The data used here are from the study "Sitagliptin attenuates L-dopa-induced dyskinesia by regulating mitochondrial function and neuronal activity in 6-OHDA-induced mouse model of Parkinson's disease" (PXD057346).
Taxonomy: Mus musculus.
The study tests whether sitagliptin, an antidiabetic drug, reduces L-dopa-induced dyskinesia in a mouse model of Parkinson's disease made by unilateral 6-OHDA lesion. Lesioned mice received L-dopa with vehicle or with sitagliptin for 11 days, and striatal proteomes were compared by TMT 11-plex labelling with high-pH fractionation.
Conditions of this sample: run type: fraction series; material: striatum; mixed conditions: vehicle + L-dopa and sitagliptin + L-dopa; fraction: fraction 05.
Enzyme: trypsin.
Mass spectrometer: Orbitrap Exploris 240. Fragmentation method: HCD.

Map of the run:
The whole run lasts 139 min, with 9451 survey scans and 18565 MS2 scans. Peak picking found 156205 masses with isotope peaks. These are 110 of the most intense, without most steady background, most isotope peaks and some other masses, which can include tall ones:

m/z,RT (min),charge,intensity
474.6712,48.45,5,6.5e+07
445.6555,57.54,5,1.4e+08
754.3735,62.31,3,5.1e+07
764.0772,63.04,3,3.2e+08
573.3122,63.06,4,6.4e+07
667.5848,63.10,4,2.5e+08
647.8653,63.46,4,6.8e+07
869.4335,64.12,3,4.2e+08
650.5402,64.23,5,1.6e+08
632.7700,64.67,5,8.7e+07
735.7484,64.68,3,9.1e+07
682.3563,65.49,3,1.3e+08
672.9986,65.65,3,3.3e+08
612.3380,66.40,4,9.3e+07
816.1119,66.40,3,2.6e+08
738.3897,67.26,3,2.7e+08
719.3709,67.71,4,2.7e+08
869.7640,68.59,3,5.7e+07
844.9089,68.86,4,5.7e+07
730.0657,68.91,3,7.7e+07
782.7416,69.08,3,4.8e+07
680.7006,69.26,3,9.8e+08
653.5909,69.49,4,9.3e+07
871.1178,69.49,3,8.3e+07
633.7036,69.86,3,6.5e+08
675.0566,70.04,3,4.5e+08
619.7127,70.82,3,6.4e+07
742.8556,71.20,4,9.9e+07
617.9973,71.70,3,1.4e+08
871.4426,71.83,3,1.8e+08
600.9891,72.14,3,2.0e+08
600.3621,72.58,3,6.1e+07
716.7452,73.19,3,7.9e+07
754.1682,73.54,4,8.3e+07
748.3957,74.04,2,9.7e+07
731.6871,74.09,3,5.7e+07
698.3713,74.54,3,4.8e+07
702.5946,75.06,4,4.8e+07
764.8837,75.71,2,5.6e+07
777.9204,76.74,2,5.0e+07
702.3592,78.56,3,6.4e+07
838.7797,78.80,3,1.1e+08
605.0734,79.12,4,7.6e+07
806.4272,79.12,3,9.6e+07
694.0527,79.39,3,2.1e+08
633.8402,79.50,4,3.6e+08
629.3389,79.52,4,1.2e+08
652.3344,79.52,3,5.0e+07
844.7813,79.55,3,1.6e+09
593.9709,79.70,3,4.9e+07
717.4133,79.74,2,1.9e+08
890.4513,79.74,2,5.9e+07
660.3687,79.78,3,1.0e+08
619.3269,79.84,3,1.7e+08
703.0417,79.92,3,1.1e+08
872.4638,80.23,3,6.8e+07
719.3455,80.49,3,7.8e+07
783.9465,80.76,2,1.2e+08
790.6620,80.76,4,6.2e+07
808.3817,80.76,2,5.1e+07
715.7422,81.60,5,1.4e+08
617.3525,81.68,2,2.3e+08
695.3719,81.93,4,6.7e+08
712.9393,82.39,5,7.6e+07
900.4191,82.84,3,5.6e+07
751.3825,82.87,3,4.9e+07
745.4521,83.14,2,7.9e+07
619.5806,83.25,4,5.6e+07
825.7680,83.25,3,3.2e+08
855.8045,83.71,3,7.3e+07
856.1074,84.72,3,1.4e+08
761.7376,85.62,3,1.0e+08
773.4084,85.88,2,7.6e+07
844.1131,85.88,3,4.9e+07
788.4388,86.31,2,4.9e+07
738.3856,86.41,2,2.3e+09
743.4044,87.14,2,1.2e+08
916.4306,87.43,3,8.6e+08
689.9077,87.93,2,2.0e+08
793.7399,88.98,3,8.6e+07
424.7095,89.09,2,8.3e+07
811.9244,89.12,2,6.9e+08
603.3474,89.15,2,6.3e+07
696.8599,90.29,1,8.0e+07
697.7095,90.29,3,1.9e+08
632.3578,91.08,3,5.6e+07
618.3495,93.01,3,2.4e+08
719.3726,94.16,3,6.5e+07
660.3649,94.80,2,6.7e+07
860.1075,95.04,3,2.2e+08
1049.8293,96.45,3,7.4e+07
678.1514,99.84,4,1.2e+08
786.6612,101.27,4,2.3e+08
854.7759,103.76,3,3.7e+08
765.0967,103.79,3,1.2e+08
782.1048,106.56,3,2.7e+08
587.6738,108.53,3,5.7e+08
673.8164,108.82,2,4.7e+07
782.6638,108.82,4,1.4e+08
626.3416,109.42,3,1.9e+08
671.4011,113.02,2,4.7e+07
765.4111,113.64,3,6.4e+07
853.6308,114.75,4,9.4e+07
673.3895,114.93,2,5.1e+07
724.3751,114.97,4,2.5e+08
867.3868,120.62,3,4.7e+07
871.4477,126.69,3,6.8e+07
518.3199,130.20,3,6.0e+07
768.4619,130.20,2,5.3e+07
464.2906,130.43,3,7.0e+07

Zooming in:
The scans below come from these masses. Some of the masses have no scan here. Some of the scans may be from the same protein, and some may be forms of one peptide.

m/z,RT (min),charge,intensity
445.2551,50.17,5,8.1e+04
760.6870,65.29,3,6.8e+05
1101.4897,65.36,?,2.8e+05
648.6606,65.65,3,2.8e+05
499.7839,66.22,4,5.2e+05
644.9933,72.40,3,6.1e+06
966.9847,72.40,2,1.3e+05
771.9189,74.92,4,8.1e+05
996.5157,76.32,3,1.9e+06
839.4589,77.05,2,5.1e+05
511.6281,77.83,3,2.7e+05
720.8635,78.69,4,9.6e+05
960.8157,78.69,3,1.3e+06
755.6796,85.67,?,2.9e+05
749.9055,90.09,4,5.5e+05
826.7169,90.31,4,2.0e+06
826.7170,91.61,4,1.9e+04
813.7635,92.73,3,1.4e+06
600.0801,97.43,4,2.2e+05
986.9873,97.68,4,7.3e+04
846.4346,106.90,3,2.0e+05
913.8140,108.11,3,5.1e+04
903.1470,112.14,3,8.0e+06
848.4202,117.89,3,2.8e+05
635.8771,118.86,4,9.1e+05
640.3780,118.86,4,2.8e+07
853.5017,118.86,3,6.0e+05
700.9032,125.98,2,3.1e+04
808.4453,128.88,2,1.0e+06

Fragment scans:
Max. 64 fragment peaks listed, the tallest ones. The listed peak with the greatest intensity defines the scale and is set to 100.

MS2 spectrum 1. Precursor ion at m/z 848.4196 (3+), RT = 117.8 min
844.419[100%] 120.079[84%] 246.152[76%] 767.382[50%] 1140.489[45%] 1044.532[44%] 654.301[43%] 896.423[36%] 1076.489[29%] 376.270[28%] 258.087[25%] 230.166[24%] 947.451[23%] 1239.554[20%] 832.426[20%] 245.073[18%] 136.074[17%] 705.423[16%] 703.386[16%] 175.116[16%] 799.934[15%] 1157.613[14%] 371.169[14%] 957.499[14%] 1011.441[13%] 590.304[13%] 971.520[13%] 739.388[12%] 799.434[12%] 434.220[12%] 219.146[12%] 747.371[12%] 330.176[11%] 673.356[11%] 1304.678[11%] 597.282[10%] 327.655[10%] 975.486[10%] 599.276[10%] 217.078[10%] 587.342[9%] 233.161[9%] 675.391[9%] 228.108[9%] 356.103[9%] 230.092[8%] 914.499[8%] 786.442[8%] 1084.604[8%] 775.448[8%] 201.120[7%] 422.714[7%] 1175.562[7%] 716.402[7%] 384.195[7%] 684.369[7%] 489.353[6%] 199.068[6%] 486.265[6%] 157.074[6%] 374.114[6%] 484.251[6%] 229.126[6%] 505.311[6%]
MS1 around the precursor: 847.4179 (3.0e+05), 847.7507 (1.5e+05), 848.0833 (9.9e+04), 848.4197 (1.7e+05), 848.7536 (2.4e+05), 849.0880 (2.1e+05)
Fragment assignments:
- 175.116: y1
- 246.152: y2
- 587.342: y5
- 747.371: y6
- 844.419: y7
- 422.714: y7++
- 957.499: y8
- 1044.532: y9
- 1157.613: y10
- 1304.678: y11
- 434.220: b2
- 597.282: b3
- 654.301: b4
- 767.382: b5
- 896.423: b6
- 1011.441: b7
- 1140.489: b8
- 1239.554: b9
- 229.126: y2-NH3
- 590.304: b4-CH4SO
- 703.386: b5-CH4SO
- 832.426: b6-CH4SO
- 947.451: b7-CH4SO
- 1076.489: b8-CH4SO
- 1175.562: b9-CH4SO
- 739.388: a5
- 201.120: LS internal
- 217.078: EN(deam)-CO internal
- 230.092: PC(cam)-CO internal
- 245.073: EN(deam) internal
- 258.087: PC(cam) internal
- 356.103: EN(deam)E-H2O internal
- 371.169: LPC(cam) internal
- 374.114: EN(deam)E internal
- 484.251: LPC(cam)I internal
- 599.276: PC(cam)ILN(deam) internal
- 120.079: imm. F
- 136.074: imm. Y
- 230.166: intact tag
Likeliest peptide: (tmt)-GM(ox)YGIEN(deam)EVFLSLPC(cam)ILN(deam)AR (secure)

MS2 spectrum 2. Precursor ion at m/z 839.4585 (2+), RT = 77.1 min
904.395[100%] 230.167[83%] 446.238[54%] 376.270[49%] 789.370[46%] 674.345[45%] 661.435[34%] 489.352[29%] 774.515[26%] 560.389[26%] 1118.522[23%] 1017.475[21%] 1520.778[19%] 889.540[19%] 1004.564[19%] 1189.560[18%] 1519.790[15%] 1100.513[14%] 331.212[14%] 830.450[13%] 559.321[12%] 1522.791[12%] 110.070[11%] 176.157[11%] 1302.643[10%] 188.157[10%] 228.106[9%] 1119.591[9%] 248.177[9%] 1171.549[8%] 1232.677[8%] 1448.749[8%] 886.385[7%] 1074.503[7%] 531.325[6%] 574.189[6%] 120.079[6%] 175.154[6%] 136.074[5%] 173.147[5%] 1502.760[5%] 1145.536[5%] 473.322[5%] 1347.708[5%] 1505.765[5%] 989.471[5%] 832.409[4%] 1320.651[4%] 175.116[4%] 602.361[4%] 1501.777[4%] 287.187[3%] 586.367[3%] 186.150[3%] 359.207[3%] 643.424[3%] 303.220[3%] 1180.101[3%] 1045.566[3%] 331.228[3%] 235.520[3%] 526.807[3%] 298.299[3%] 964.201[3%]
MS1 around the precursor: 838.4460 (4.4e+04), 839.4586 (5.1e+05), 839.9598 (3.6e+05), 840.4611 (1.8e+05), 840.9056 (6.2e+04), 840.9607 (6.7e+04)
Fragment assignments:
- 376.270: y1
- 489.352: y2
- 560.389: y3
- 661.435: y4
- 774.515: y5
- 889.540: y6
- 1004.564: y7
- 1119.591: y8
- 1232.677: y9
- 1347.708: y10
- 331.212: b1
- 446.238: b2
- 559.321: b3
- 674.345: b4
- 789.370: b5
- 904.395: b6
- 1017.475: b7
- 1118.522: b8
- 1189.560: b9
- 1302.643: b10
- 643.424: y4-H2O
- 886.385: b6-H2O
- 1100.513: b8-H2O
- 1171.549: b9-H2O
- 303.220: a1
- 531.325: a3
- 830.450: prec-H2O++
- 230.167: intact tag
Likeliest peptide: (tmt)-TDLDDDITALK(tmt) (secure)

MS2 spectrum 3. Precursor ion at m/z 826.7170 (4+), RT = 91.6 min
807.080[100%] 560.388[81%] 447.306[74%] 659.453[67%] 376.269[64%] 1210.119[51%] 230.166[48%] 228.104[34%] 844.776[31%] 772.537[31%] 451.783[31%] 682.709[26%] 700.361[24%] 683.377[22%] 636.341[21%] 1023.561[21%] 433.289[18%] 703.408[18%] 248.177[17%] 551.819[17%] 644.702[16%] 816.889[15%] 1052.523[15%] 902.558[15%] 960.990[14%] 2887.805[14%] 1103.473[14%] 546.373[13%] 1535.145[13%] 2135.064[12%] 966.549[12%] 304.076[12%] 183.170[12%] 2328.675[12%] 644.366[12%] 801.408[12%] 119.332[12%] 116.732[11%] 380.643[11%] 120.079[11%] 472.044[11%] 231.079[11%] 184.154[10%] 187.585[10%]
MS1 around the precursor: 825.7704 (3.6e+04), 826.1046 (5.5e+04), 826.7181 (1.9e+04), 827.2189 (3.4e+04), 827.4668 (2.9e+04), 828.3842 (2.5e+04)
Fragment assignments:
- 376.269: y1
- 447.306: y2
- 560.388: y3
- 659.453: y4
- 772.537: y5
- 902.558: b4
- 451.783: b4++
- 551.819: b6++
- 644.366: b11+++
- 1023.561: b12++
- 682.709: b12+++
- 1210.119: b16++
- 807.080: b16+++
- 844.776: b17+++
- 230.166: intact tag
- 644.702: b11+++ M+1
Likeliest peptide: (tmt)-SK(tmt)LDAEVAK(tmt)WDDSGNDIIVLAK(tmt) (probable)

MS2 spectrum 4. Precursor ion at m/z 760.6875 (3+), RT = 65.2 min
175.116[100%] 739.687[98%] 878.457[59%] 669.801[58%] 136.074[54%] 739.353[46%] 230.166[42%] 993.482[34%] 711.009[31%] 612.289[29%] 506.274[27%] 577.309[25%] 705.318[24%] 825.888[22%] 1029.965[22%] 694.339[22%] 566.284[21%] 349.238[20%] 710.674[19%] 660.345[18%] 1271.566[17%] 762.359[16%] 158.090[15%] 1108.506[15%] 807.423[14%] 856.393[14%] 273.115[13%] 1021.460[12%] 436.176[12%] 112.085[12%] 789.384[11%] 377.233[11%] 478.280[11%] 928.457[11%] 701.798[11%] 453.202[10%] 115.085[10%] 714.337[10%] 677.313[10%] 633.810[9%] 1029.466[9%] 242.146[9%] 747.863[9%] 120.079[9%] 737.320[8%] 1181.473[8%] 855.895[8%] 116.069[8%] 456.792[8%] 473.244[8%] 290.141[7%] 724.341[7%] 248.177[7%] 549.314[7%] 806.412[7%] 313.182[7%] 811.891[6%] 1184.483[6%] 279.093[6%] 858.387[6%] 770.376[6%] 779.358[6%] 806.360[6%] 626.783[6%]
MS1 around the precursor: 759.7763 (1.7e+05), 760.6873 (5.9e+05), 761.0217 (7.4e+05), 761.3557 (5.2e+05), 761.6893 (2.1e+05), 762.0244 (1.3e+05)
Fragment assignments:
- 175.116: y1
- 290.141: y2
- 453.202: y3
- 566.284: y4
- 694.339: y5
- 807.423: y6
- 878.457: y7
- 993.482: y8
- 1108.506: y9
- 1271.566: y10
- 714.337: y11++
- 377.233: b1
- 506.274: b2
- 577.309: b3
- 724.341: b4
- 701.798: b9++
- 737.320: b10++
- 158.090: y1-NH3
- 273.115: y2-NH3
- 436.176: y3-NH3
- 677.313: y5-NH3
- 660.345: b4-CH4SO
- 789.384: b5-CH4SO
- 349.238: a1
- 478.280: a2
- 549.314: a3
- 739.353: prec-CH4SO+++
- 242.146: IQ internal
- 279.093: YD internal
- 313.182: AIQ internal
- 112.085: imm. R-NH3
- 120.079: imm. F
- 136.074: imm. Y
- 230.166: intact tag
- 739.687: prec-CH4SO+++ M+1
Likeliest peptide: (tmt)-FEAM(ox)ERYDDAIQLYDR (secure)

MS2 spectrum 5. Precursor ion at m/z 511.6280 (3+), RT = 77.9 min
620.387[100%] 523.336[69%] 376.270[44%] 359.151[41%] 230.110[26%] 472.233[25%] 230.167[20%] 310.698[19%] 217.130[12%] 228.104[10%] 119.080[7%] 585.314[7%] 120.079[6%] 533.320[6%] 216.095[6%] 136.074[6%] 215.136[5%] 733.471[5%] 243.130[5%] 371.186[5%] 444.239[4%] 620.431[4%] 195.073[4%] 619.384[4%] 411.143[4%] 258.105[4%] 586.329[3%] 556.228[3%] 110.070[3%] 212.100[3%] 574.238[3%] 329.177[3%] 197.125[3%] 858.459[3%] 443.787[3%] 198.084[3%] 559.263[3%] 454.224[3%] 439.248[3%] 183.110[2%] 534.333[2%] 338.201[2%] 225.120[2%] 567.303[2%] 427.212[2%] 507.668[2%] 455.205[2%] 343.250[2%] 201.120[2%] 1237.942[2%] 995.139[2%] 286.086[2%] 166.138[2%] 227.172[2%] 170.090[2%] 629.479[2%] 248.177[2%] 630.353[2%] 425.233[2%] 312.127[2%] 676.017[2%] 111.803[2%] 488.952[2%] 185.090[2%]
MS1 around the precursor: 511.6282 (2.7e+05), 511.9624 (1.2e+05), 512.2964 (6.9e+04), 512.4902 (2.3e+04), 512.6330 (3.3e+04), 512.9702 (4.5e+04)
Fragment assignments:
- 376.270: y1
- 523.336: y2
- 620.387: y3
- 310.698: y3++
- 733.471: y4
- 230.110: b2
- 359.151: b3
- 472.233: b4
- 585.314: b5
- 212.100: b2-H2O
- 454.224: b4-H2O
- 455.205: b4-NH3
- 567.303: b5-H2O
- 444.239: a4
- 183.110: LS-H2O internal
- 198.084: SQ-H2O internal
- 201.120: LS internal
- 215.136: EI-CO internal
- 216.095: SQ internal
- 225.120: EI-H2O internal
- 227.172: IL internal
- 243.130: EI internal
- 258.105: QE internal
- 329.177: LSQ internal
- 371.186: QEI internal
- 120.079: imm. F
- 230.167: intact tag
Likeliest peptide: TQEILSQLPFK(tmt) (secure)

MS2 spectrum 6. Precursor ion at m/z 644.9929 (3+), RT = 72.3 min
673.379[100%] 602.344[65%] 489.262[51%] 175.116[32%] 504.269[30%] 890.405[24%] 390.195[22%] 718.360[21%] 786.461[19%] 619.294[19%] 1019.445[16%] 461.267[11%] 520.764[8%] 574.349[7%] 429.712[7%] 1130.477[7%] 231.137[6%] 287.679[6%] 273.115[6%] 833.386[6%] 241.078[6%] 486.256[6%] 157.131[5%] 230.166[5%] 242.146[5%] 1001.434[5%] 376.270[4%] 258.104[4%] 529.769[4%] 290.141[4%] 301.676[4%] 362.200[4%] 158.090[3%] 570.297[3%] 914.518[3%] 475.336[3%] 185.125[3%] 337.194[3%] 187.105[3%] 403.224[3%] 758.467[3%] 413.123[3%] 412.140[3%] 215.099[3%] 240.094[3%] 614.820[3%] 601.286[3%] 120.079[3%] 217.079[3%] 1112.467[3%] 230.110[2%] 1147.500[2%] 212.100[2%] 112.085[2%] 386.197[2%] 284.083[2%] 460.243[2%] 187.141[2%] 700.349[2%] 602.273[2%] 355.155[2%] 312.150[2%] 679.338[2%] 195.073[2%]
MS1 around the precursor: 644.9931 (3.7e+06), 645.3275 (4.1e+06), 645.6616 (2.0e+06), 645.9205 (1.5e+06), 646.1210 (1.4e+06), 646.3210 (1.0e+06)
Fragment assignments:
- 175.116: y1
- 290.141: y2
- 403.224: y3
- 504.269: y4
- 619.294: y5
- 718.360: y6
- 833.386: y7
- 890.405: y8
- 1019.445: y9
- 1147.500: y10
- 390.195: b1
- 489.262: b2
- 602.344: b3
- 673.379: b4
- 786.461: b5
- 914.518: b6
- 158.090: y1-NH3
- 273.115: y2-NH3
- 386.197: y3-NH3
- 486.256: y4-H2O
- 601.286: y5-H2O
- 602.273: y5-NH3
- 700.349: y6-H2O
- 1001.434: y9-H2O
- 1130.477: y10-NH3
- 362.200: a1
- 461.267: a2
- 574.349: a3
- 758.467: a5
- 157.131: IA-CO internal
- 185.125: IA internal
- 187.105: DV-CO internal
- 215.099: DV internal
- 217.079: DT internal
- 230.110: QE-CO internal
- 240.094: QE-H2O internal
- 242.146: LQ internal
- 258.104: QE internal
- 112.085: imm. R-NH3
- 230.166: intact tag
Likeliest peptide: (tmt)-C(cam)VIALQEGDVDTLDR (secure)

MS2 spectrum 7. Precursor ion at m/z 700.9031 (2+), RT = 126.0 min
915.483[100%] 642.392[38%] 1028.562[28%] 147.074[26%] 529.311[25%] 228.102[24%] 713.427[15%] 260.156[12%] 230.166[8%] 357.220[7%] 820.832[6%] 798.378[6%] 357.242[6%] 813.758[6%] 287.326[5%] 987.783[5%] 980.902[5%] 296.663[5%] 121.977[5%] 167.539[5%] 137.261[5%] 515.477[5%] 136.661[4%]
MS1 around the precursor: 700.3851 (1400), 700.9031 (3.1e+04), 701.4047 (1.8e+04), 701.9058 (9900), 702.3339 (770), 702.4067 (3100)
Fragment assignments:
- 147.074: y1
- 260.156: y2
- 529.311: b3
- 642.392: b4
- 713.427: b5
- 915.483: b7
- 1028.562: b8
- 230.166: intact tag
Likeliest peptide: (tmt)-LADLASDLLLQ (secure)

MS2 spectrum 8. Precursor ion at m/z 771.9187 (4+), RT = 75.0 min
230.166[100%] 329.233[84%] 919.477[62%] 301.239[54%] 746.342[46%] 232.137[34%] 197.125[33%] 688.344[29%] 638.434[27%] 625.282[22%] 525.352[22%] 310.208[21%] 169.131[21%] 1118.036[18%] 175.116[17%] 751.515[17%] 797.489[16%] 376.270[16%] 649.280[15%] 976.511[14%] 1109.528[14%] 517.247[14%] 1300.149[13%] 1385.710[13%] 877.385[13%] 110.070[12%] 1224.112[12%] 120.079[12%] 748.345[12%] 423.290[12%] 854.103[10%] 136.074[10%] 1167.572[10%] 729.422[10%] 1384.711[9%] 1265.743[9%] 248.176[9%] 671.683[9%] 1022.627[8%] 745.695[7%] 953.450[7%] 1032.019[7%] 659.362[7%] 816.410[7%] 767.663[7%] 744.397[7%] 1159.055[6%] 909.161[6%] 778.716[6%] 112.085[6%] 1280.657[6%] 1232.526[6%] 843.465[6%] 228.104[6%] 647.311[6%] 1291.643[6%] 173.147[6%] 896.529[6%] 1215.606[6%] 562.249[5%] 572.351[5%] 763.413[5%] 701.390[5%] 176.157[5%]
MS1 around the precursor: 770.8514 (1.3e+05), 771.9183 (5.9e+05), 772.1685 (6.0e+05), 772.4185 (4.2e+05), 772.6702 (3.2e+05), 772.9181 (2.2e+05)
Fragment assignments:
- 175.116: y1
- 232.137: y2
- 562.249: y5
- 649.280: y6
- 748.345: y7
- 877.385: y8
- 517.247: y9++
- 625.282: y11++
- 746.342: y13++
- 1032.019: y16++
- 688.344: y16+++
- 1118.036: y18++
- 745.695: y18+++
- 1167.572: y19++
- 778.716: y19+++
- 1224.112: y20++
- 816.410: y20+++
- 1280.657: y21++
- 854.103: y21+++
- 919.477: y23+++
- 329.233: b1
- 525.352: b3
- 638.434: b4
- 751.515: b5
- 1022.627: b8
- 797.489: b11++
- 1232.526: y11-NH3
- 1109.528: y18-NH3++
- 1159.055: y19-NH3++
- 1215.606: y20-NH3++
- 301.239: a1
- 767.663: prec-NH3++++
- 169.131: PV-CO internal
- 197.125: PV internal
- 310.208: PVI internal
- 423.290: PVIL internal
- 572.351: N(deam)K(tmt)V internal
- 112.085: imm. R-NH3
- 230.166: intact tag
Likeliest peptide: (tmt)-VPVILVGN(deam)K(tmt)VDLESEREVSSNEGR (secure)

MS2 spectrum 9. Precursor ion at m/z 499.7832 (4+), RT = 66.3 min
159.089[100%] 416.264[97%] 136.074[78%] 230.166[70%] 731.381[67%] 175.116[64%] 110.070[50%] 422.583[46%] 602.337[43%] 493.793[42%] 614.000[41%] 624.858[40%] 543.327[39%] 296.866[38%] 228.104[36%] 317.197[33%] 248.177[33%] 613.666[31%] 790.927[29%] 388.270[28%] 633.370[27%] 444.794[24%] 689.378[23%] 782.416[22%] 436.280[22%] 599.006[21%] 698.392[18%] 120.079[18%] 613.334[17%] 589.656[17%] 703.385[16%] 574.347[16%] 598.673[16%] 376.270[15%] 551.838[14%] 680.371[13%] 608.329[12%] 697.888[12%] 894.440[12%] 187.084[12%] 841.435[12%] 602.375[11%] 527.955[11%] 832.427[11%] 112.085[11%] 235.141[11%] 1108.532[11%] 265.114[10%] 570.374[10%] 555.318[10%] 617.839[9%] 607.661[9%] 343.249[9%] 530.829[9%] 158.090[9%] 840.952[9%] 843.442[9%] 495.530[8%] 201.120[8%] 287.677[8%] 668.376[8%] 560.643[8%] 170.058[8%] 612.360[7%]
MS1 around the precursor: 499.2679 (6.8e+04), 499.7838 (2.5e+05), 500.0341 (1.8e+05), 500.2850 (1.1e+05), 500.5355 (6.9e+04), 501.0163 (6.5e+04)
Fragment assignments:
- 175.116: y1
- 444.794: y5++
- 296.866: y5+++
- 551.838: y7++
- 633.370: y8++
- 422.583: y8+++
- 697.888: y9++
- 790.927: y10++
- 560.643: y11+++
- 317.197: b1
- 416.264: b2
- 602.337: b3
- 731.381: b4
- 894.440: b5
- 1108.532: b7
- 158.090: y1-NH3
- 602.375: y3-NH3
- 436.280: y5-NH3++
- 493.793: y6-NH3++
- 543.327: y7-NH3++
- 624.858: y8-NH3++
- 689.378: y9-NH3++
- 782.416: y10-NH3++
- 388.270: a2
- 574.347: a3
- 703.385: a4
- 495.530: prec-NH3++++
- 201.120: LS internal
- 112.085: imm. R-NH3
- 136.074: imm. Y
- 159.089: imm. W
- 230.166: intact tag
- 698.392: y9++ M+1
Likeliest peptide: (tmt)-SVWEYVDRLSK(tmt)R (secure)

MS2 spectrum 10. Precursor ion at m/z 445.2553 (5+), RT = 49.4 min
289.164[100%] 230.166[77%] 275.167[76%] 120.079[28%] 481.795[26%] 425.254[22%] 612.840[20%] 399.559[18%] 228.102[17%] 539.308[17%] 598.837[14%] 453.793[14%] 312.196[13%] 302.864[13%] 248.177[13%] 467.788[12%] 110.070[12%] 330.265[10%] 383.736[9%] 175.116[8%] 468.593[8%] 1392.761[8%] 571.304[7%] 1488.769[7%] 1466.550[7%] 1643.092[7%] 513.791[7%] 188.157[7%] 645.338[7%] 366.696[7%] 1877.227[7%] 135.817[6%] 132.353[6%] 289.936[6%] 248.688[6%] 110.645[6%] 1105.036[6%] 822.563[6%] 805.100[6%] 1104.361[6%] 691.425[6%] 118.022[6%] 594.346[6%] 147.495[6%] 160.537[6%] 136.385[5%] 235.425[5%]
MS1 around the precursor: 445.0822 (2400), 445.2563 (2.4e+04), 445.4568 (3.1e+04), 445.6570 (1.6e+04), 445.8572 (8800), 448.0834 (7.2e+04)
Fragment assignments: no ion series assigned
Likeliest peptide: unassigned

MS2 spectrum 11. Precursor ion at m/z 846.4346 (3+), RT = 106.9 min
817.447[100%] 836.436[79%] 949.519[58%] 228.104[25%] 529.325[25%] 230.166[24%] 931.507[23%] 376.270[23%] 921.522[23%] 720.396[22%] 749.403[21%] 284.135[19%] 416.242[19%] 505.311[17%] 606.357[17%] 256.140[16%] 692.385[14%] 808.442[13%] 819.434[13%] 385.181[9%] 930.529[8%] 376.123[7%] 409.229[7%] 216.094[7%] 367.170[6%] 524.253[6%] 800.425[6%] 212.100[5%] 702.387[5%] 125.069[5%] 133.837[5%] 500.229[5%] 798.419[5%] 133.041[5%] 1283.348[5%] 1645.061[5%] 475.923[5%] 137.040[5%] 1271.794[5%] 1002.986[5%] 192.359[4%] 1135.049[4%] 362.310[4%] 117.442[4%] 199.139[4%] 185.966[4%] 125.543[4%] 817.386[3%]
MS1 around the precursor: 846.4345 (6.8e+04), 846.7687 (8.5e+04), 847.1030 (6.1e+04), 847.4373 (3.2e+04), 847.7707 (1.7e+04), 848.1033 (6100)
Fragment assignments:
- 376.270: y1
- 505.311: y2
- 606.357: y3
- 720.396: y4
- 817.447: y5
- 409.229: y5++
- 930.529: y6
- 416.242: b1
- 529.325: b2
- 692.385: b3
- 749.403: b4
- 836.436: b5
- 949.519: b6
- 702.387: y4-H2O
- 800.425: y5-NH3
- 931.507: b6-H2O
- 808.442: a5
- 921.522: a6
- 212.100: PN internal
- 216.094: TN internal
- 256.140: PW-CO internal
- 284.135: PW internal
- 367.170: PWT-H2O internal
- 376.123: TNC(cam) internal
- 385.181: PWT internal
- 133.041: imm. C(cam)
- 230.166: intact tag
Likeliest peptide: (tmt)-WLYGSLPWTNC(cam)LPNTEK(tmt) (secure)

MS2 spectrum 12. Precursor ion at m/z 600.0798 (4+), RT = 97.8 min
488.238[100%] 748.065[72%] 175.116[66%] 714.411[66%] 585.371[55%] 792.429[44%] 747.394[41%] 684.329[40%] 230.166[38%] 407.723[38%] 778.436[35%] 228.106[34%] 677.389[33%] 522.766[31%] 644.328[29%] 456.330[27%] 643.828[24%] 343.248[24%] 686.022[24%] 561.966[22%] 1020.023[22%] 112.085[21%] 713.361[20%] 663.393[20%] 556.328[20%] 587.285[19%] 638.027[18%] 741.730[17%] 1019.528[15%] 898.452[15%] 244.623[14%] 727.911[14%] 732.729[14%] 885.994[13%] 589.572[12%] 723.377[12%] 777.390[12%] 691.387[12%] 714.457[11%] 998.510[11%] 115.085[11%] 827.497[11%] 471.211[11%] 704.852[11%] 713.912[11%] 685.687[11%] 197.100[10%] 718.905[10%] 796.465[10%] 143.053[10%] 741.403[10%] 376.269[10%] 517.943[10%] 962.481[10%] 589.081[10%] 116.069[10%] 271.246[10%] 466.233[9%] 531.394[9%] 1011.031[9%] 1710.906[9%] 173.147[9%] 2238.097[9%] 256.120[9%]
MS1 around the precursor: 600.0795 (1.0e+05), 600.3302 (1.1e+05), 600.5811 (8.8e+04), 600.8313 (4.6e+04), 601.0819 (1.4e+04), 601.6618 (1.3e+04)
Fragment assignments:
- 175.116: y1
- 488.238: y4
- 244.623: y4++
- 407.723: y7++
- 522.766: y9++
- 587.285: y10++
- 643.828: y11++
- 561.966: y14+++
- 685.687: y17+++
- 343.248: b1
- 456.330: b2
- 585.371: b3
- 714.411: b4
- 827.497: b5
- 556.328: b7++
- 677.389: b9++
- 727.911: b10++
- 792.429: b11++
- 741.730: b17+++
- 471.211: y4-NH3
- 684.329: y6-NH3
- 713.361: y12-NH3++
- 777.390: y13-NH3++
- 898.452: y15-NH3++
- 962.481: y16-H2O++
- 718.905: b10-H2O++
- 112.085: imm. R-NH3
- 230.166: intact tag
- 644.328: y11++ M+1
- 686.022: y17+++ M+1
Likeliest peptide: (tmt)-LLEELQRLETELGRPSER (secure)

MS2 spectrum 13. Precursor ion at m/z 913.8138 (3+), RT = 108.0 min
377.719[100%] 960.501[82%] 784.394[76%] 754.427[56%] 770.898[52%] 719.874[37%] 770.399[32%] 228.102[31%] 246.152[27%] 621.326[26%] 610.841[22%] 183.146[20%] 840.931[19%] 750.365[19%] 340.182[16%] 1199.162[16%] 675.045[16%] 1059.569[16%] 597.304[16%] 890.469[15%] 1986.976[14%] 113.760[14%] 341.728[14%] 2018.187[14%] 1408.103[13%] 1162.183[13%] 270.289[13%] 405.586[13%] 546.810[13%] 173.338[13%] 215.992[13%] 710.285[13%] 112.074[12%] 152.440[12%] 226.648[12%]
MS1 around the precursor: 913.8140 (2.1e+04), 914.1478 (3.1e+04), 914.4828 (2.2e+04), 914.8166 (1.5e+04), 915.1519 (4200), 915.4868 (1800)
Fragment assignments:
- 246.152: y2
- 621.326: y5
- 750.365: y6
- 960.501: y8
- 1059.569: y9
- 754.427: b5
- 377.719: b5++
- 546.810: b8++
- 610.841: b9++
- 719.874: b10++
- 784.394: b11++
- 840.931: b12++
- 890.469: b13++
- 340.182: PIE internal
Likeliest peptide: (tmt)-GVRPDPLQQW(diox)ELVPIEVFEAR (uncertain)

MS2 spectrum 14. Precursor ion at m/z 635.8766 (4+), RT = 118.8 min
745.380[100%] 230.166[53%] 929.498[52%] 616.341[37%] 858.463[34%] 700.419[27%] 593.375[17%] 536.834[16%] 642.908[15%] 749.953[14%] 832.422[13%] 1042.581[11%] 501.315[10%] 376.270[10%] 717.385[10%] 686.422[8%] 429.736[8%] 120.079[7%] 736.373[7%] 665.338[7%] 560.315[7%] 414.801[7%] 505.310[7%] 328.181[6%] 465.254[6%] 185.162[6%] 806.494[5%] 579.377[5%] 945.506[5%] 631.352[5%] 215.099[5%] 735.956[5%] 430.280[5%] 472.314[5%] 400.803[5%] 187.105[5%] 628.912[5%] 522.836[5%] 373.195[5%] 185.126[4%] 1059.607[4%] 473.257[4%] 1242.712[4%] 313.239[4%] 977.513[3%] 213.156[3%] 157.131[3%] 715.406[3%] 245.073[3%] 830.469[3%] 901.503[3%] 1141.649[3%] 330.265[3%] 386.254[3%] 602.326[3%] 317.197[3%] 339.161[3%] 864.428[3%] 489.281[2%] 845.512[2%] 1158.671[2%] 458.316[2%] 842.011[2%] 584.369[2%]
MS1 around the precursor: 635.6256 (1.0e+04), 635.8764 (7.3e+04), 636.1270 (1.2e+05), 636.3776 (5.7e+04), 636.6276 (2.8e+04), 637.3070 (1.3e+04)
Fragment assignments:
- 376.270: y1
- 472.314: y4++
- 536.834: y5++
- 593.375: y6++
- 642.908: y7++
- 700.419: y8++
- 749.953: y9++
- 806.494: y10++
- 842.011: y11++
- 317.197: b1
- 430.280: b2
- 501.315: b3
- 616.341: b4
- 745.380: b5
- 858.463: b6
- 929.498: b7
- 1042.581: b8
- 1141.649: b9
- 584.369: y6-H2O++
- 717.385: a5
- 830.469: a6
- 901.503: a7
- 157.131: LA-CO internal
- 185.126: LA internal
- 185.162: LV-CO internal
- 187.105: VD-CO internal
- 213.156: LV internal
- 215.099: VD internal
- 245.073: DE internal
- 328.181: LVD internal
- 230.166: intact tag
Likeliest peptide: (tmt)-SLADELALVDVLED(-h2o)K(tmt)LK(tmt) (uncertain)

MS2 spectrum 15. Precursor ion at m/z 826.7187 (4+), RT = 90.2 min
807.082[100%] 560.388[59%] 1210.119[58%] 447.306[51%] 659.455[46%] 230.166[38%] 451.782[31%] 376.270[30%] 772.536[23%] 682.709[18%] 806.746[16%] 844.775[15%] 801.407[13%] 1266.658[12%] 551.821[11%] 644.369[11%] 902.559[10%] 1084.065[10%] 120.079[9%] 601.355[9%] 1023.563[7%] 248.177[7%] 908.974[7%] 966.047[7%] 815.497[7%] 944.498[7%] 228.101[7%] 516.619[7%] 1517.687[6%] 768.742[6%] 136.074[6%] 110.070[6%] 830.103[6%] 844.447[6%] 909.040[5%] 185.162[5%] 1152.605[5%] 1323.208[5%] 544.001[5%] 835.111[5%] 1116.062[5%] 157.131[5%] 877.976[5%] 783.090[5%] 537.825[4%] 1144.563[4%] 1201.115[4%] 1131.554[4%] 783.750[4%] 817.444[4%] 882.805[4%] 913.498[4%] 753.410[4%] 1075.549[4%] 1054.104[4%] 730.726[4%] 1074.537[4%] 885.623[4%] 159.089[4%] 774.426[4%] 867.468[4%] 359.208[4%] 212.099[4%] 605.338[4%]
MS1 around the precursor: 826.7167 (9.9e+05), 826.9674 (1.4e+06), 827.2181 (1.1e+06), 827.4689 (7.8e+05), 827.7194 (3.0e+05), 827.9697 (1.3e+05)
The same precursor as scan 3. Recurring here: scan 3's b16++, b16+++, b17+++, y1, y2, y3, y4 and y5.
Fragment assignments:
- 376.270: y1
- 447.306: y2
- 560.388: y3
- 659.455: y4
- 772.536: y5
- 885.623: y6
- 902.559: b4
- 451.782: b4++
- 551.821: b6++
- 601.355: b7++
- 815.497: b9++
- 544.001: b9+++
- 966.047: b11++
- 644.369: b11+++
- 1023.563: b12++
- 682.709: b12+++
- 730.726: b14+++
- 1152.605: b15++
- 768.742: b15+++
- 1210.119: b16++
- 807.082: b16+++
- 1266.658: b17++
- 844.775: b17+++
- 1323.208: b18++
- 1201.115: b16-H2O++
- 159.089: imm. W
- 230.166: intact tag
Likeliest peptide: (tmt)-SK(tmt)LDAEVAK(tmt)WDDSGNDIIVLAK(tmt) (secure)

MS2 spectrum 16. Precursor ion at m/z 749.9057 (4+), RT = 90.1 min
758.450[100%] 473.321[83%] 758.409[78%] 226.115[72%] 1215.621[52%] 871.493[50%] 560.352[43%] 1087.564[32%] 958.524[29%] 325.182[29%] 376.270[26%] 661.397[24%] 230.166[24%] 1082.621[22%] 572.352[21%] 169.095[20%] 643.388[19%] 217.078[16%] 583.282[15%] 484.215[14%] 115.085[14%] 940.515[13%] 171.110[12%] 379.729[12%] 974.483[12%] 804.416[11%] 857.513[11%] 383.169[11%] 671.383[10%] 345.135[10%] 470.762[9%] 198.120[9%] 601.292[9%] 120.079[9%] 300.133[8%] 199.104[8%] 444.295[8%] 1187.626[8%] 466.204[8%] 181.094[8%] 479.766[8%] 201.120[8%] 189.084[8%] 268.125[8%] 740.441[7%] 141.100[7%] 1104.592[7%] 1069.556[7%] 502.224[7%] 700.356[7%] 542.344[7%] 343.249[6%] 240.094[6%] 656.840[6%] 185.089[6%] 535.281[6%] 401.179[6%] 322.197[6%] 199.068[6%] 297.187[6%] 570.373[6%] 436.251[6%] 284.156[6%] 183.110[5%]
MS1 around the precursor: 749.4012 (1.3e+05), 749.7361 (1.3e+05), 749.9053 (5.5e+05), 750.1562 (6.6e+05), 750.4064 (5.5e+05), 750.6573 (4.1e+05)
Fragment assignments:
- 376.270: y1
- 473.321: y2
- 560.352: y3
- 661.397: y4
- 758.450: y5
- 379.729: y5++
- 857.513: y6
- 1082.621: y8
- 343.249: b1
- 444.295: b2
- 572.352: b3
- 643.388: b4
- 758.409: b5
- 871.493: b6
- 958.524: b7
- 1087.564: b8
- 1215.621: b9
- 542.344: y3-H2O
- 322.197: y4-H2O++
- 740.441: y5-H2O
- 940.515: b7-H2O
- 1069.556: b8-H2O
- 1187.626: a9
- 141.100: PA-CO internal
- 169.095: PA internal
- 171.110: PT-CO internal
- 181.094: PT-H2O internal
- 183.110: IS-H2O internal
- 185.089: SP internal
- 189.084: TS internal
- 198.120: QP-CO internal
- 199.068: SE-H2O internal
- 199.104: PT internal
- 201.120: IS internal
- 217.078: SE internal
- 226.115: QP internal
- 300.133: PAM internal
- 325.182: VPQ internal
- 345.135: SEQ internal
- 401.179: PAMT internal
- 502.224: PAMTT internal
- 601.292: PAMTTV internal
- 230.166: intact tag
Likeliest peptide: (tmt)-LTQADISEQPAMTTVVPQVPTSPK(tmt) (secure)

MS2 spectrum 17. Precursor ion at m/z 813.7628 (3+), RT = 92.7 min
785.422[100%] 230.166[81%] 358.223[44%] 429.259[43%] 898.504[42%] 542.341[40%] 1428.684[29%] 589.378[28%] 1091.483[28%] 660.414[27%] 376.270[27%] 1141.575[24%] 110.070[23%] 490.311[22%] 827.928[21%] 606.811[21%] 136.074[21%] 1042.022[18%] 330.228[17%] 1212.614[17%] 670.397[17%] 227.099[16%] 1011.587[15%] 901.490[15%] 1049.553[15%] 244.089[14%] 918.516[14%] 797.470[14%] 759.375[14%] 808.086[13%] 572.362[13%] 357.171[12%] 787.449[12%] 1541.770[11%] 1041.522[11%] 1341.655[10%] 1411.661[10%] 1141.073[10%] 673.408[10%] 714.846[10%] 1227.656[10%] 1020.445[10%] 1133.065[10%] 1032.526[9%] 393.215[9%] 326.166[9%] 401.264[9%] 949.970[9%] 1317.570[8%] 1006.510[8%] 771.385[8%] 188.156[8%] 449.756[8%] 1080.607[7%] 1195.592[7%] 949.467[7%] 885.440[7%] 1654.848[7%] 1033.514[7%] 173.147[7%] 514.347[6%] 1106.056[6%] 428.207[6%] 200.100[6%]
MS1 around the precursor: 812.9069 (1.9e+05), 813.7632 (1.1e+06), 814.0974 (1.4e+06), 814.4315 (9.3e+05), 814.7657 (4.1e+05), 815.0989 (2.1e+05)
Fragment assignments:
- 376.270: y1
- 918.516: y6
- 1049.553: y7
- 1212.614: y8
- 606.811: y8++
- 1341.655: y9
- 1428.684: y10
- 714.846: y10++
- 1541.770: y11
- 771.385: y11++
- 1654.848: y12
- 827.928: y12++
- 885.440: y13++
- 949.467: y14++
- 1041.522: y16++
- 358.223: b1
- 429.259: b2
- 542.341: b3
- 670.397: b4
- 785.422: b5
- 898.504: b6
- 1011.587: b7
- 1227.656: b9
- 572.362: y3-NH3
- 673.408: y4-NH3
- 787.449: y5-NH3
- 901.490: y6-NH3
- 1032.526: y7-NH3
- 1195.592: y8-NH3
- 1411.661: y10-NH3
- 1080.607: b8-H2O
- 330.228: a1
- 401.264: a2
- 514.347: a3
- 808.086: prec-NH3+++
- 244.089: QD internal
- 357.171: LQD internal
- 428.207: ALQD internal
- 136.074: imm. Y
- 230.166: intact tag
- 949.970: y14++ M+1
- 1042.022: y16++ M+1
Likeliest peptide: (tmt)-QALQDLLSEYMNNTGRK(tmt) (secure)

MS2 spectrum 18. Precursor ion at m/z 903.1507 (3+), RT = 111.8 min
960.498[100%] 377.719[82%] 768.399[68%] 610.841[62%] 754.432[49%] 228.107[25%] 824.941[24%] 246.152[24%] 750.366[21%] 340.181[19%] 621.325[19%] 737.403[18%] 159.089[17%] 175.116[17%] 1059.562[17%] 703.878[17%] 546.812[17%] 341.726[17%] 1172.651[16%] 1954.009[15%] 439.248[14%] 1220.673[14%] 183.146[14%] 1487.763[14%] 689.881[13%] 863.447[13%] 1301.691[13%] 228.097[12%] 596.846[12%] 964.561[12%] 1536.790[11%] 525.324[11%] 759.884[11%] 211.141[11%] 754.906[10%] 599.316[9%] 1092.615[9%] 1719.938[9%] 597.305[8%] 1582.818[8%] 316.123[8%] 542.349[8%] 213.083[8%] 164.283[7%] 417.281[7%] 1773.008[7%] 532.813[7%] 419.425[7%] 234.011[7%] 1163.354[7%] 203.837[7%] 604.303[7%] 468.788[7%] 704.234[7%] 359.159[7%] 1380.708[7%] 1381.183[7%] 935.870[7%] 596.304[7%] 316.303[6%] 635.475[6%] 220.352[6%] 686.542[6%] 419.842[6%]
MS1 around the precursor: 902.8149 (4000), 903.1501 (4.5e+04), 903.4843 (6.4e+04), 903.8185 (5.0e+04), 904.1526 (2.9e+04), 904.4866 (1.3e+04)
Fragment assignments:
- 175.116: y1
- 246.152: y2
- 621.325: y5
- 750.366: y6
- 863.447: y7
- 960.498: y8
- 1059.562: y9
- 1172.651: y10
- 1301.691: y11
- 1487.763: y12
- 1954.009: y16
- 542.349: b3
- 754.432: b5
- 377.719: b5++
- 964.561: b7
- 1092.615: b8
- 546.812: b8++
- 1220.673: b9
- 610.841: b9++
- 703.878: b10++
- 768.399: b11++
- 824.941: b12++
- 604.303: y5-NH3
- 525.324: b3-NH3
- 737.403: b5-NH3
- 759.884: b11-NH3++
- 183.146: PL-CO internal
- 211.141: PL internal
- 213.083: PD internal
- 316.123: WE internal
- 340.181: PIE internal
- 439.248: ELVP internal
- 159.089: imm. W
Likeliest peptide: (tmt)-GVRPDPLQQWELVPIEVFEAR (secure)

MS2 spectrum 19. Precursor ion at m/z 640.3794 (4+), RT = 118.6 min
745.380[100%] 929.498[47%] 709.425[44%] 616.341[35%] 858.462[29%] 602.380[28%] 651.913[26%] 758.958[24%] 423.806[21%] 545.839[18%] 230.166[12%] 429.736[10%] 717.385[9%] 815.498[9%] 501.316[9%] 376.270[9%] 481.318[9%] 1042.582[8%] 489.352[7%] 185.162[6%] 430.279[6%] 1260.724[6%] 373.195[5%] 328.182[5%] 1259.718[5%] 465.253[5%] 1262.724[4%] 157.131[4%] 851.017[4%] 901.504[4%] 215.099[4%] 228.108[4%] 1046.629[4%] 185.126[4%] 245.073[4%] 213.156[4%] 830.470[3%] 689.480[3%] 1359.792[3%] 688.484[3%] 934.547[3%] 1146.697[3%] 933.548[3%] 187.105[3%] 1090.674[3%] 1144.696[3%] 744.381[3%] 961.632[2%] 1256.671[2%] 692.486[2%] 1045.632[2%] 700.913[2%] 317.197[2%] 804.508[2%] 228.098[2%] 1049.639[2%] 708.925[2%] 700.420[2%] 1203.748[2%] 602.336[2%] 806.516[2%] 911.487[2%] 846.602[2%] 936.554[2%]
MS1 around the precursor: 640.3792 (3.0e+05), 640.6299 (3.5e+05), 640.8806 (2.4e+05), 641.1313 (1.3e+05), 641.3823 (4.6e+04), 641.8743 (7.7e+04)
Fragment assignments:
- 376.270: y1
- 489.352: y2
- 846.602: y3
- 423.806: y3++
- 961.632: y4
- 481.318: y4++
- 1090.674: y5
- 545.839: y5++
- 1203.748: y6
- 602.380: y6++
- 651.913: y7++
- 709.425: y8++
- 758.958: y9++
- 815.498: y10++
- 851.017: y11++
- 317.197: b1
- 430.279: b2
- 501.316: b3
- 616.341: b4
- 745.380: b5
- 858.462: b6
- 929.498: b7
- 1042.582: b8
- 1256.671: b10
- 700.420: y8-H2O++
- 700.913: y8-NH3++
- 911.487: b7-H2O
- 717.385: a5
- 830.470: a6
- 901.504: a7
- 157.131: LA-CO internal
- 185.126: LA internal
- 185.162: LV-CO internal
- 187.105: VD-CO internal
- 213.156: LV internal
- 215.099: VD internal
- 245.073: DE internal
- 328.182: LVD internal
- 230.166: intact tag
Likeliest peptide: (tmt)-SLADELALVDVLEDK(tmt)LK(tmt) (secure)

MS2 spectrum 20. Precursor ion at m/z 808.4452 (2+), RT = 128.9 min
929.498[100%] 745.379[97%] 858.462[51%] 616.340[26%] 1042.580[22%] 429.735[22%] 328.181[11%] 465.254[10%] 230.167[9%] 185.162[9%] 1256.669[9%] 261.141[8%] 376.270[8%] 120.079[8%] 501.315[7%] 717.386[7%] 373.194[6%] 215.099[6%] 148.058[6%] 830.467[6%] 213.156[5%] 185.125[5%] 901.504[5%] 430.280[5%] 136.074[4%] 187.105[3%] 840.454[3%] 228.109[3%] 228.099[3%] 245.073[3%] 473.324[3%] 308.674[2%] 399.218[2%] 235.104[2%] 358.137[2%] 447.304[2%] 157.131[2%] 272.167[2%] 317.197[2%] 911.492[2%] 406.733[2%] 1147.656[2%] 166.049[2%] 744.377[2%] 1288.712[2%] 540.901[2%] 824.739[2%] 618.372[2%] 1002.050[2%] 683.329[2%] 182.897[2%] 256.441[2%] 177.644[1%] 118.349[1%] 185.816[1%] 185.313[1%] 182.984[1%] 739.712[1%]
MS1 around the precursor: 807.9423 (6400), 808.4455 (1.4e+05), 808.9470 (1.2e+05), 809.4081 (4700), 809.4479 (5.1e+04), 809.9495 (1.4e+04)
Compared with scan 19, the neutral mass is about 942.61 Da lighter. Recurring here: that scan's b2, b3, b4, b5, b6, b7, b8 and b10. Moved by the same mass: that scan's y5 to 148.058 (y1 here), y6 to 261.141 (y2 here).
Fragment assignments:
- 148.058: y1
- 261.141: y2
- 317.197: b1
- 430.280: b2
- 501.315: b3
- 616.340: b4
- 745.379: b5
- 858.462: b6
- 929.498: b7
- 1042.580: b8
- 1256.669: b10
- 840.454: b6-H2O
- 911.492: b7-H2O
- 473.324: a3
- 717.386: a5
- 830.467: a6
- 901.504: a7
- 157.131: LA-CO internal
- 185.125: LA internal
- 185.162: LV-CO internal
- 187.105: VD-CO internal
- 213.156: LV internal
- 215.099: VD internal
- 245.073: DE internal
- 328.181: LVD internal
- 399.218: ALVD internal
- 230.167: intact tag
Likeliest peptide: (tmt)-SLADELALVDVLE (secure)

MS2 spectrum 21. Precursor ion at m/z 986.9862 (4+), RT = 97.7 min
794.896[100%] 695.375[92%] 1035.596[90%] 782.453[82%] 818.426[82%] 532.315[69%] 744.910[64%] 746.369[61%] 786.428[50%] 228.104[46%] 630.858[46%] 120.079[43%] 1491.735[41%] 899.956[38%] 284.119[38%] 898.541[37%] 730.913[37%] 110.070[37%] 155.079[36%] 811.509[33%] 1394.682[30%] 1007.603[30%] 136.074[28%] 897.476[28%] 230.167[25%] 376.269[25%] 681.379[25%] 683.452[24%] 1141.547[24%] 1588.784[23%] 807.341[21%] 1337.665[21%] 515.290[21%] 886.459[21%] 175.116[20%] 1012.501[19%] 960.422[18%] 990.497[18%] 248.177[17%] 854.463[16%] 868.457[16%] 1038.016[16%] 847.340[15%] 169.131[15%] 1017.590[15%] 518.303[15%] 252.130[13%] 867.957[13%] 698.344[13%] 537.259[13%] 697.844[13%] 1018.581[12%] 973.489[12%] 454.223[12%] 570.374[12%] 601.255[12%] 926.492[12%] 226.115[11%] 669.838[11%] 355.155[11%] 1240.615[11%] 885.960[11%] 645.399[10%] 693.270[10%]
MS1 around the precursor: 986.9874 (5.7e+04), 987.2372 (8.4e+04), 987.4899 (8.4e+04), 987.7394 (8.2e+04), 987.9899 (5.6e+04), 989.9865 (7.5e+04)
Fragment assignments:
- 175.116: y1
- 532.315: y4
- 645.399: y5
- 782.453: y6
- 897.476: y7
- 1012.501: y8
- 1141.547: y9
- 1240.615: y10
- 1337.665: y11
- 1394.682: y12
- 697.844: y12++
- 1491.735: y13
- 746.369: y13++
- 1588.784: y14
- 794.896: y14++
- 570.374: b3
- 683.452: b4
- 811.509: b5
- 898.541: b6
- 1035.596: b7
- 518.303: b7++
- 630.858: b9++
- 695.375: b10++
- 744.910: b11++
- 818.426: b12++
- 899.956: b13++
- 973.489: b14++
- 515.290: y4-NH3
- 1017.590: b7-H2O
- 1007.603: a7
- 155.079: PG internal
- 226.115: PQ internal
- 252.130: PPG internal
- 284.119: PGE internal
- 355.155: PQE internal
- 454.223: PQEV internal
- 601.255: PQEVM(ox) internal
- 693.270: PVEDDH internal
- 110.070: imm. H
- 120.079: imm. F
- 136.074: imm. Y
- 230.167: intact tag
- 698.344: y12++ M+1
Likeliest peptide: (tmt)-LNLLQSHPQEVM(ox)YFQPGEPPGPVEDDHIPFLR (secure)

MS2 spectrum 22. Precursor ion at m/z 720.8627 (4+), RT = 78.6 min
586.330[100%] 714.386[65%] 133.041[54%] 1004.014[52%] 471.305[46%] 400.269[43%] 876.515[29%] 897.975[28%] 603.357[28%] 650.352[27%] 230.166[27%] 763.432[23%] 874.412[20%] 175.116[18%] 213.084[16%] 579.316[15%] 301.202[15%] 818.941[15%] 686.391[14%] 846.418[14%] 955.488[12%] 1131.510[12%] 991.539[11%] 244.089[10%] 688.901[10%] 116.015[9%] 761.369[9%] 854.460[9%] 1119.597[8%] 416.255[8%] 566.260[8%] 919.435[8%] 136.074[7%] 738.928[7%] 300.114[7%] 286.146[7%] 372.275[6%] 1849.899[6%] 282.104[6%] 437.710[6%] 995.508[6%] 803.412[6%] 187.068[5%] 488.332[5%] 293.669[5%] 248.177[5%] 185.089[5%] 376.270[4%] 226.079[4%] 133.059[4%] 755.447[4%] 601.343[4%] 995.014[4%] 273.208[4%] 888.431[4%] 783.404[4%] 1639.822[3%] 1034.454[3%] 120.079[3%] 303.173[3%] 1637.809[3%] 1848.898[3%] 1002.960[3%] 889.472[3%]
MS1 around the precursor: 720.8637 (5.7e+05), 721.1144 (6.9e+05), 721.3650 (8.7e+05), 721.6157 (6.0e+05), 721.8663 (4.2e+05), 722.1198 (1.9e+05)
Fragment assignments:
- 175.116: y1
- 303.173: y2
- 416.255: y3
- 579.316: y4
- 650.352: y5
- 763.432: y6
- 876.515: y7
- 991.539: y8
- 1119.597: y9
- 738.928: y10++
- 818.941: y11++
- 854.460: y12++
- 897.975: y13++
- 955.488: y14++
- 1004.014: y15++
- 301.202: b1
- 400.269: b2
- 471.305: b3
- 586.330: b4
- 714.386: b5
- 874.412: b6
- 1002.960: b14++
- 286.146: y2-NH3
- 995.014: y15-H2O++
- 995.508: y15-NH3++
- 273.208: a1
- 372.275: a2
- 686.391: a5
- 846.418: a6
- 185.089: PD-CO internal
- 187.068: AD internal
- 213.084: PD internal
- 244.089: DQ internal
- 282.104: PDS-H2O internal
- 300.114: PDS internal
- 601.343: K(tmt)QD internal
- 761.369: C(cam)K(tmt)QD internal
- 888.431: PDSAC(cam)K(tmt) internal
- 133.041: imm. C(cam)
- 136.074: imm. Y
- 230.166: intact tag
Likeliest peptide: (tmt)-AVADQC(cam)PDSAC(cam)K(tmt)QDLLAYLQR (secure)

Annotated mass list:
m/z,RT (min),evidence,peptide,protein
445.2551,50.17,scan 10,not assigned,-
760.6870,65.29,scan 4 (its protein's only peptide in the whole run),(tmt)-FEAM(ox)ERYDDAIQLYDR,Emc2 (rests on one peptide)
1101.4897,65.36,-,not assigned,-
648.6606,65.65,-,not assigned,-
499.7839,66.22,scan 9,(tmt)-SVWEYVDRLSK(tmt)R,Sbf1
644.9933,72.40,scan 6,(tmt)-C(cam)VIALQEGDVDTLDR,Ctnna2
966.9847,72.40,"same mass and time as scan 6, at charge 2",(tmt)-C(cam)VIALQEGDVDTLDR,Ctnna2
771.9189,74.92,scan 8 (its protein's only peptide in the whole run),(tmt)-VPVILVGN(deam)K(tmt)VDLESEREVSSNEGR,Rap2a (rests on one peptide)
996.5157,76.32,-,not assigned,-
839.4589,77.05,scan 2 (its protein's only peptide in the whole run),(tmt)-TDLDDDITALK(tmt),Cdc73 (rests on one peptide)
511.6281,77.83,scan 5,TQEILSQLPFK(tmt),Glrx
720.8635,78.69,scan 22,(tmt)-AVADQC(cam)PDSAC(cam)K(tmt)QDLLAYLQR,Ctnna2
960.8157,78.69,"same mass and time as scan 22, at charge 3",(tmt)-AVADQC(cam)PDSAC(cam)K(tmt)QDLLAYLQR,Ctnna2
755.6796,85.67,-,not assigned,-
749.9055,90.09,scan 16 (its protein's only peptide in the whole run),(tmt)-LTQADISEQPAMTTVVPQVPTSPK(tmt),Raph1 (rests on one peptide)
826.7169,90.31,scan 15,(tmt)-SK(tmt)LDAEVAK(tmt)WDDSGNDIIVLAK(tmt),Ctnna2
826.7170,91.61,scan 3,(tmt)-SK(tmt)LDAEVAK(tmt)WDDSGNDIIVLAK(tmt),Ctnna2
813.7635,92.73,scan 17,(tmt)-QALQDLLSEYMNNTGRK(tmt),Ctnna2
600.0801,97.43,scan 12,(tmt)-LLEELQRLETELGRPSER,Sbf1
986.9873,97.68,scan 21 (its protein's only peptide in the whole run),(tmt)-LNLLQSHPQEVM(ox)YFQPGEPPGPVEDDHIPFLR,Qpctl (rests on one peptide)
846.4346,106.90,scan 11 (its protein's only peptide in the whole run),(tmt)-WLYGSLPWTNC(cam)LPNTEK(tmt),Vrk3 (rests on one peptide)
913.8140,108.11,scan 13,(tmt)-GVRPDPLQQW(diox)ELVPIEVFEAR (only a guess),"Sbf1, if the peptide is right"
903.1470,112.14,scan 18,(tmt)-GVRPDPLQQWELVPIEVFEAR,Sbf1
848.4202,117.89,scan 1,(tmt)-GM(ox)YGIEN(deam)EVFLSLPC(cam)ILN(deam)AR,Ldhb
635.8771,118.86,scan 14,(tmt)-SLADELALVDVLED(-h2o)K(tmt)LK(tmt) (uncertain),"Ldhb, if the peptide is right"
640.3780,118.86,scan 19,(tmt)-SLADELALVDVLEDK(tmt)LK(tmt),Ldhb
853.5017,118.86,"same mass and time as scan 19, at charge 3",(tmt)-SLADELALVDVLEDK(tmt)LK(tmt),Ldhb
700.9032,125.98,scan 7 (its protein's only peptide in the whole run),(tmt)-LADLASDLLLQ,Vgf (rests on one peptide)
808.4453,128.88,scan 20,(tmt)-SLADELALVDVLE,Ldhb

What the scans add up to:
- Scans 1, 19 and 20: 3 peptides of L-lactate dehydrogenase B chain (Ldhb, P16125). These scans cover residues 44-60 and 280-299 of its 334 residues. Scan 14 may belong here too.
- Scans 3, 6, 15, 17 and 22: 4 peptides of Catenin alpha-2 (Ctnna2, Q61301). These scans cover residues 340-356, 524-538, 695-716 and 761-781 of its 953 residues.
- Scans 9, 12 and 18: 3 peptides of Myotubularin-related protein 5 (Sbf1, Q6ZPE2). These scans cover residues 1337-1357, 1552-1563 and 1653-1670 of its 1867 residues. Scan 13 may belong here too.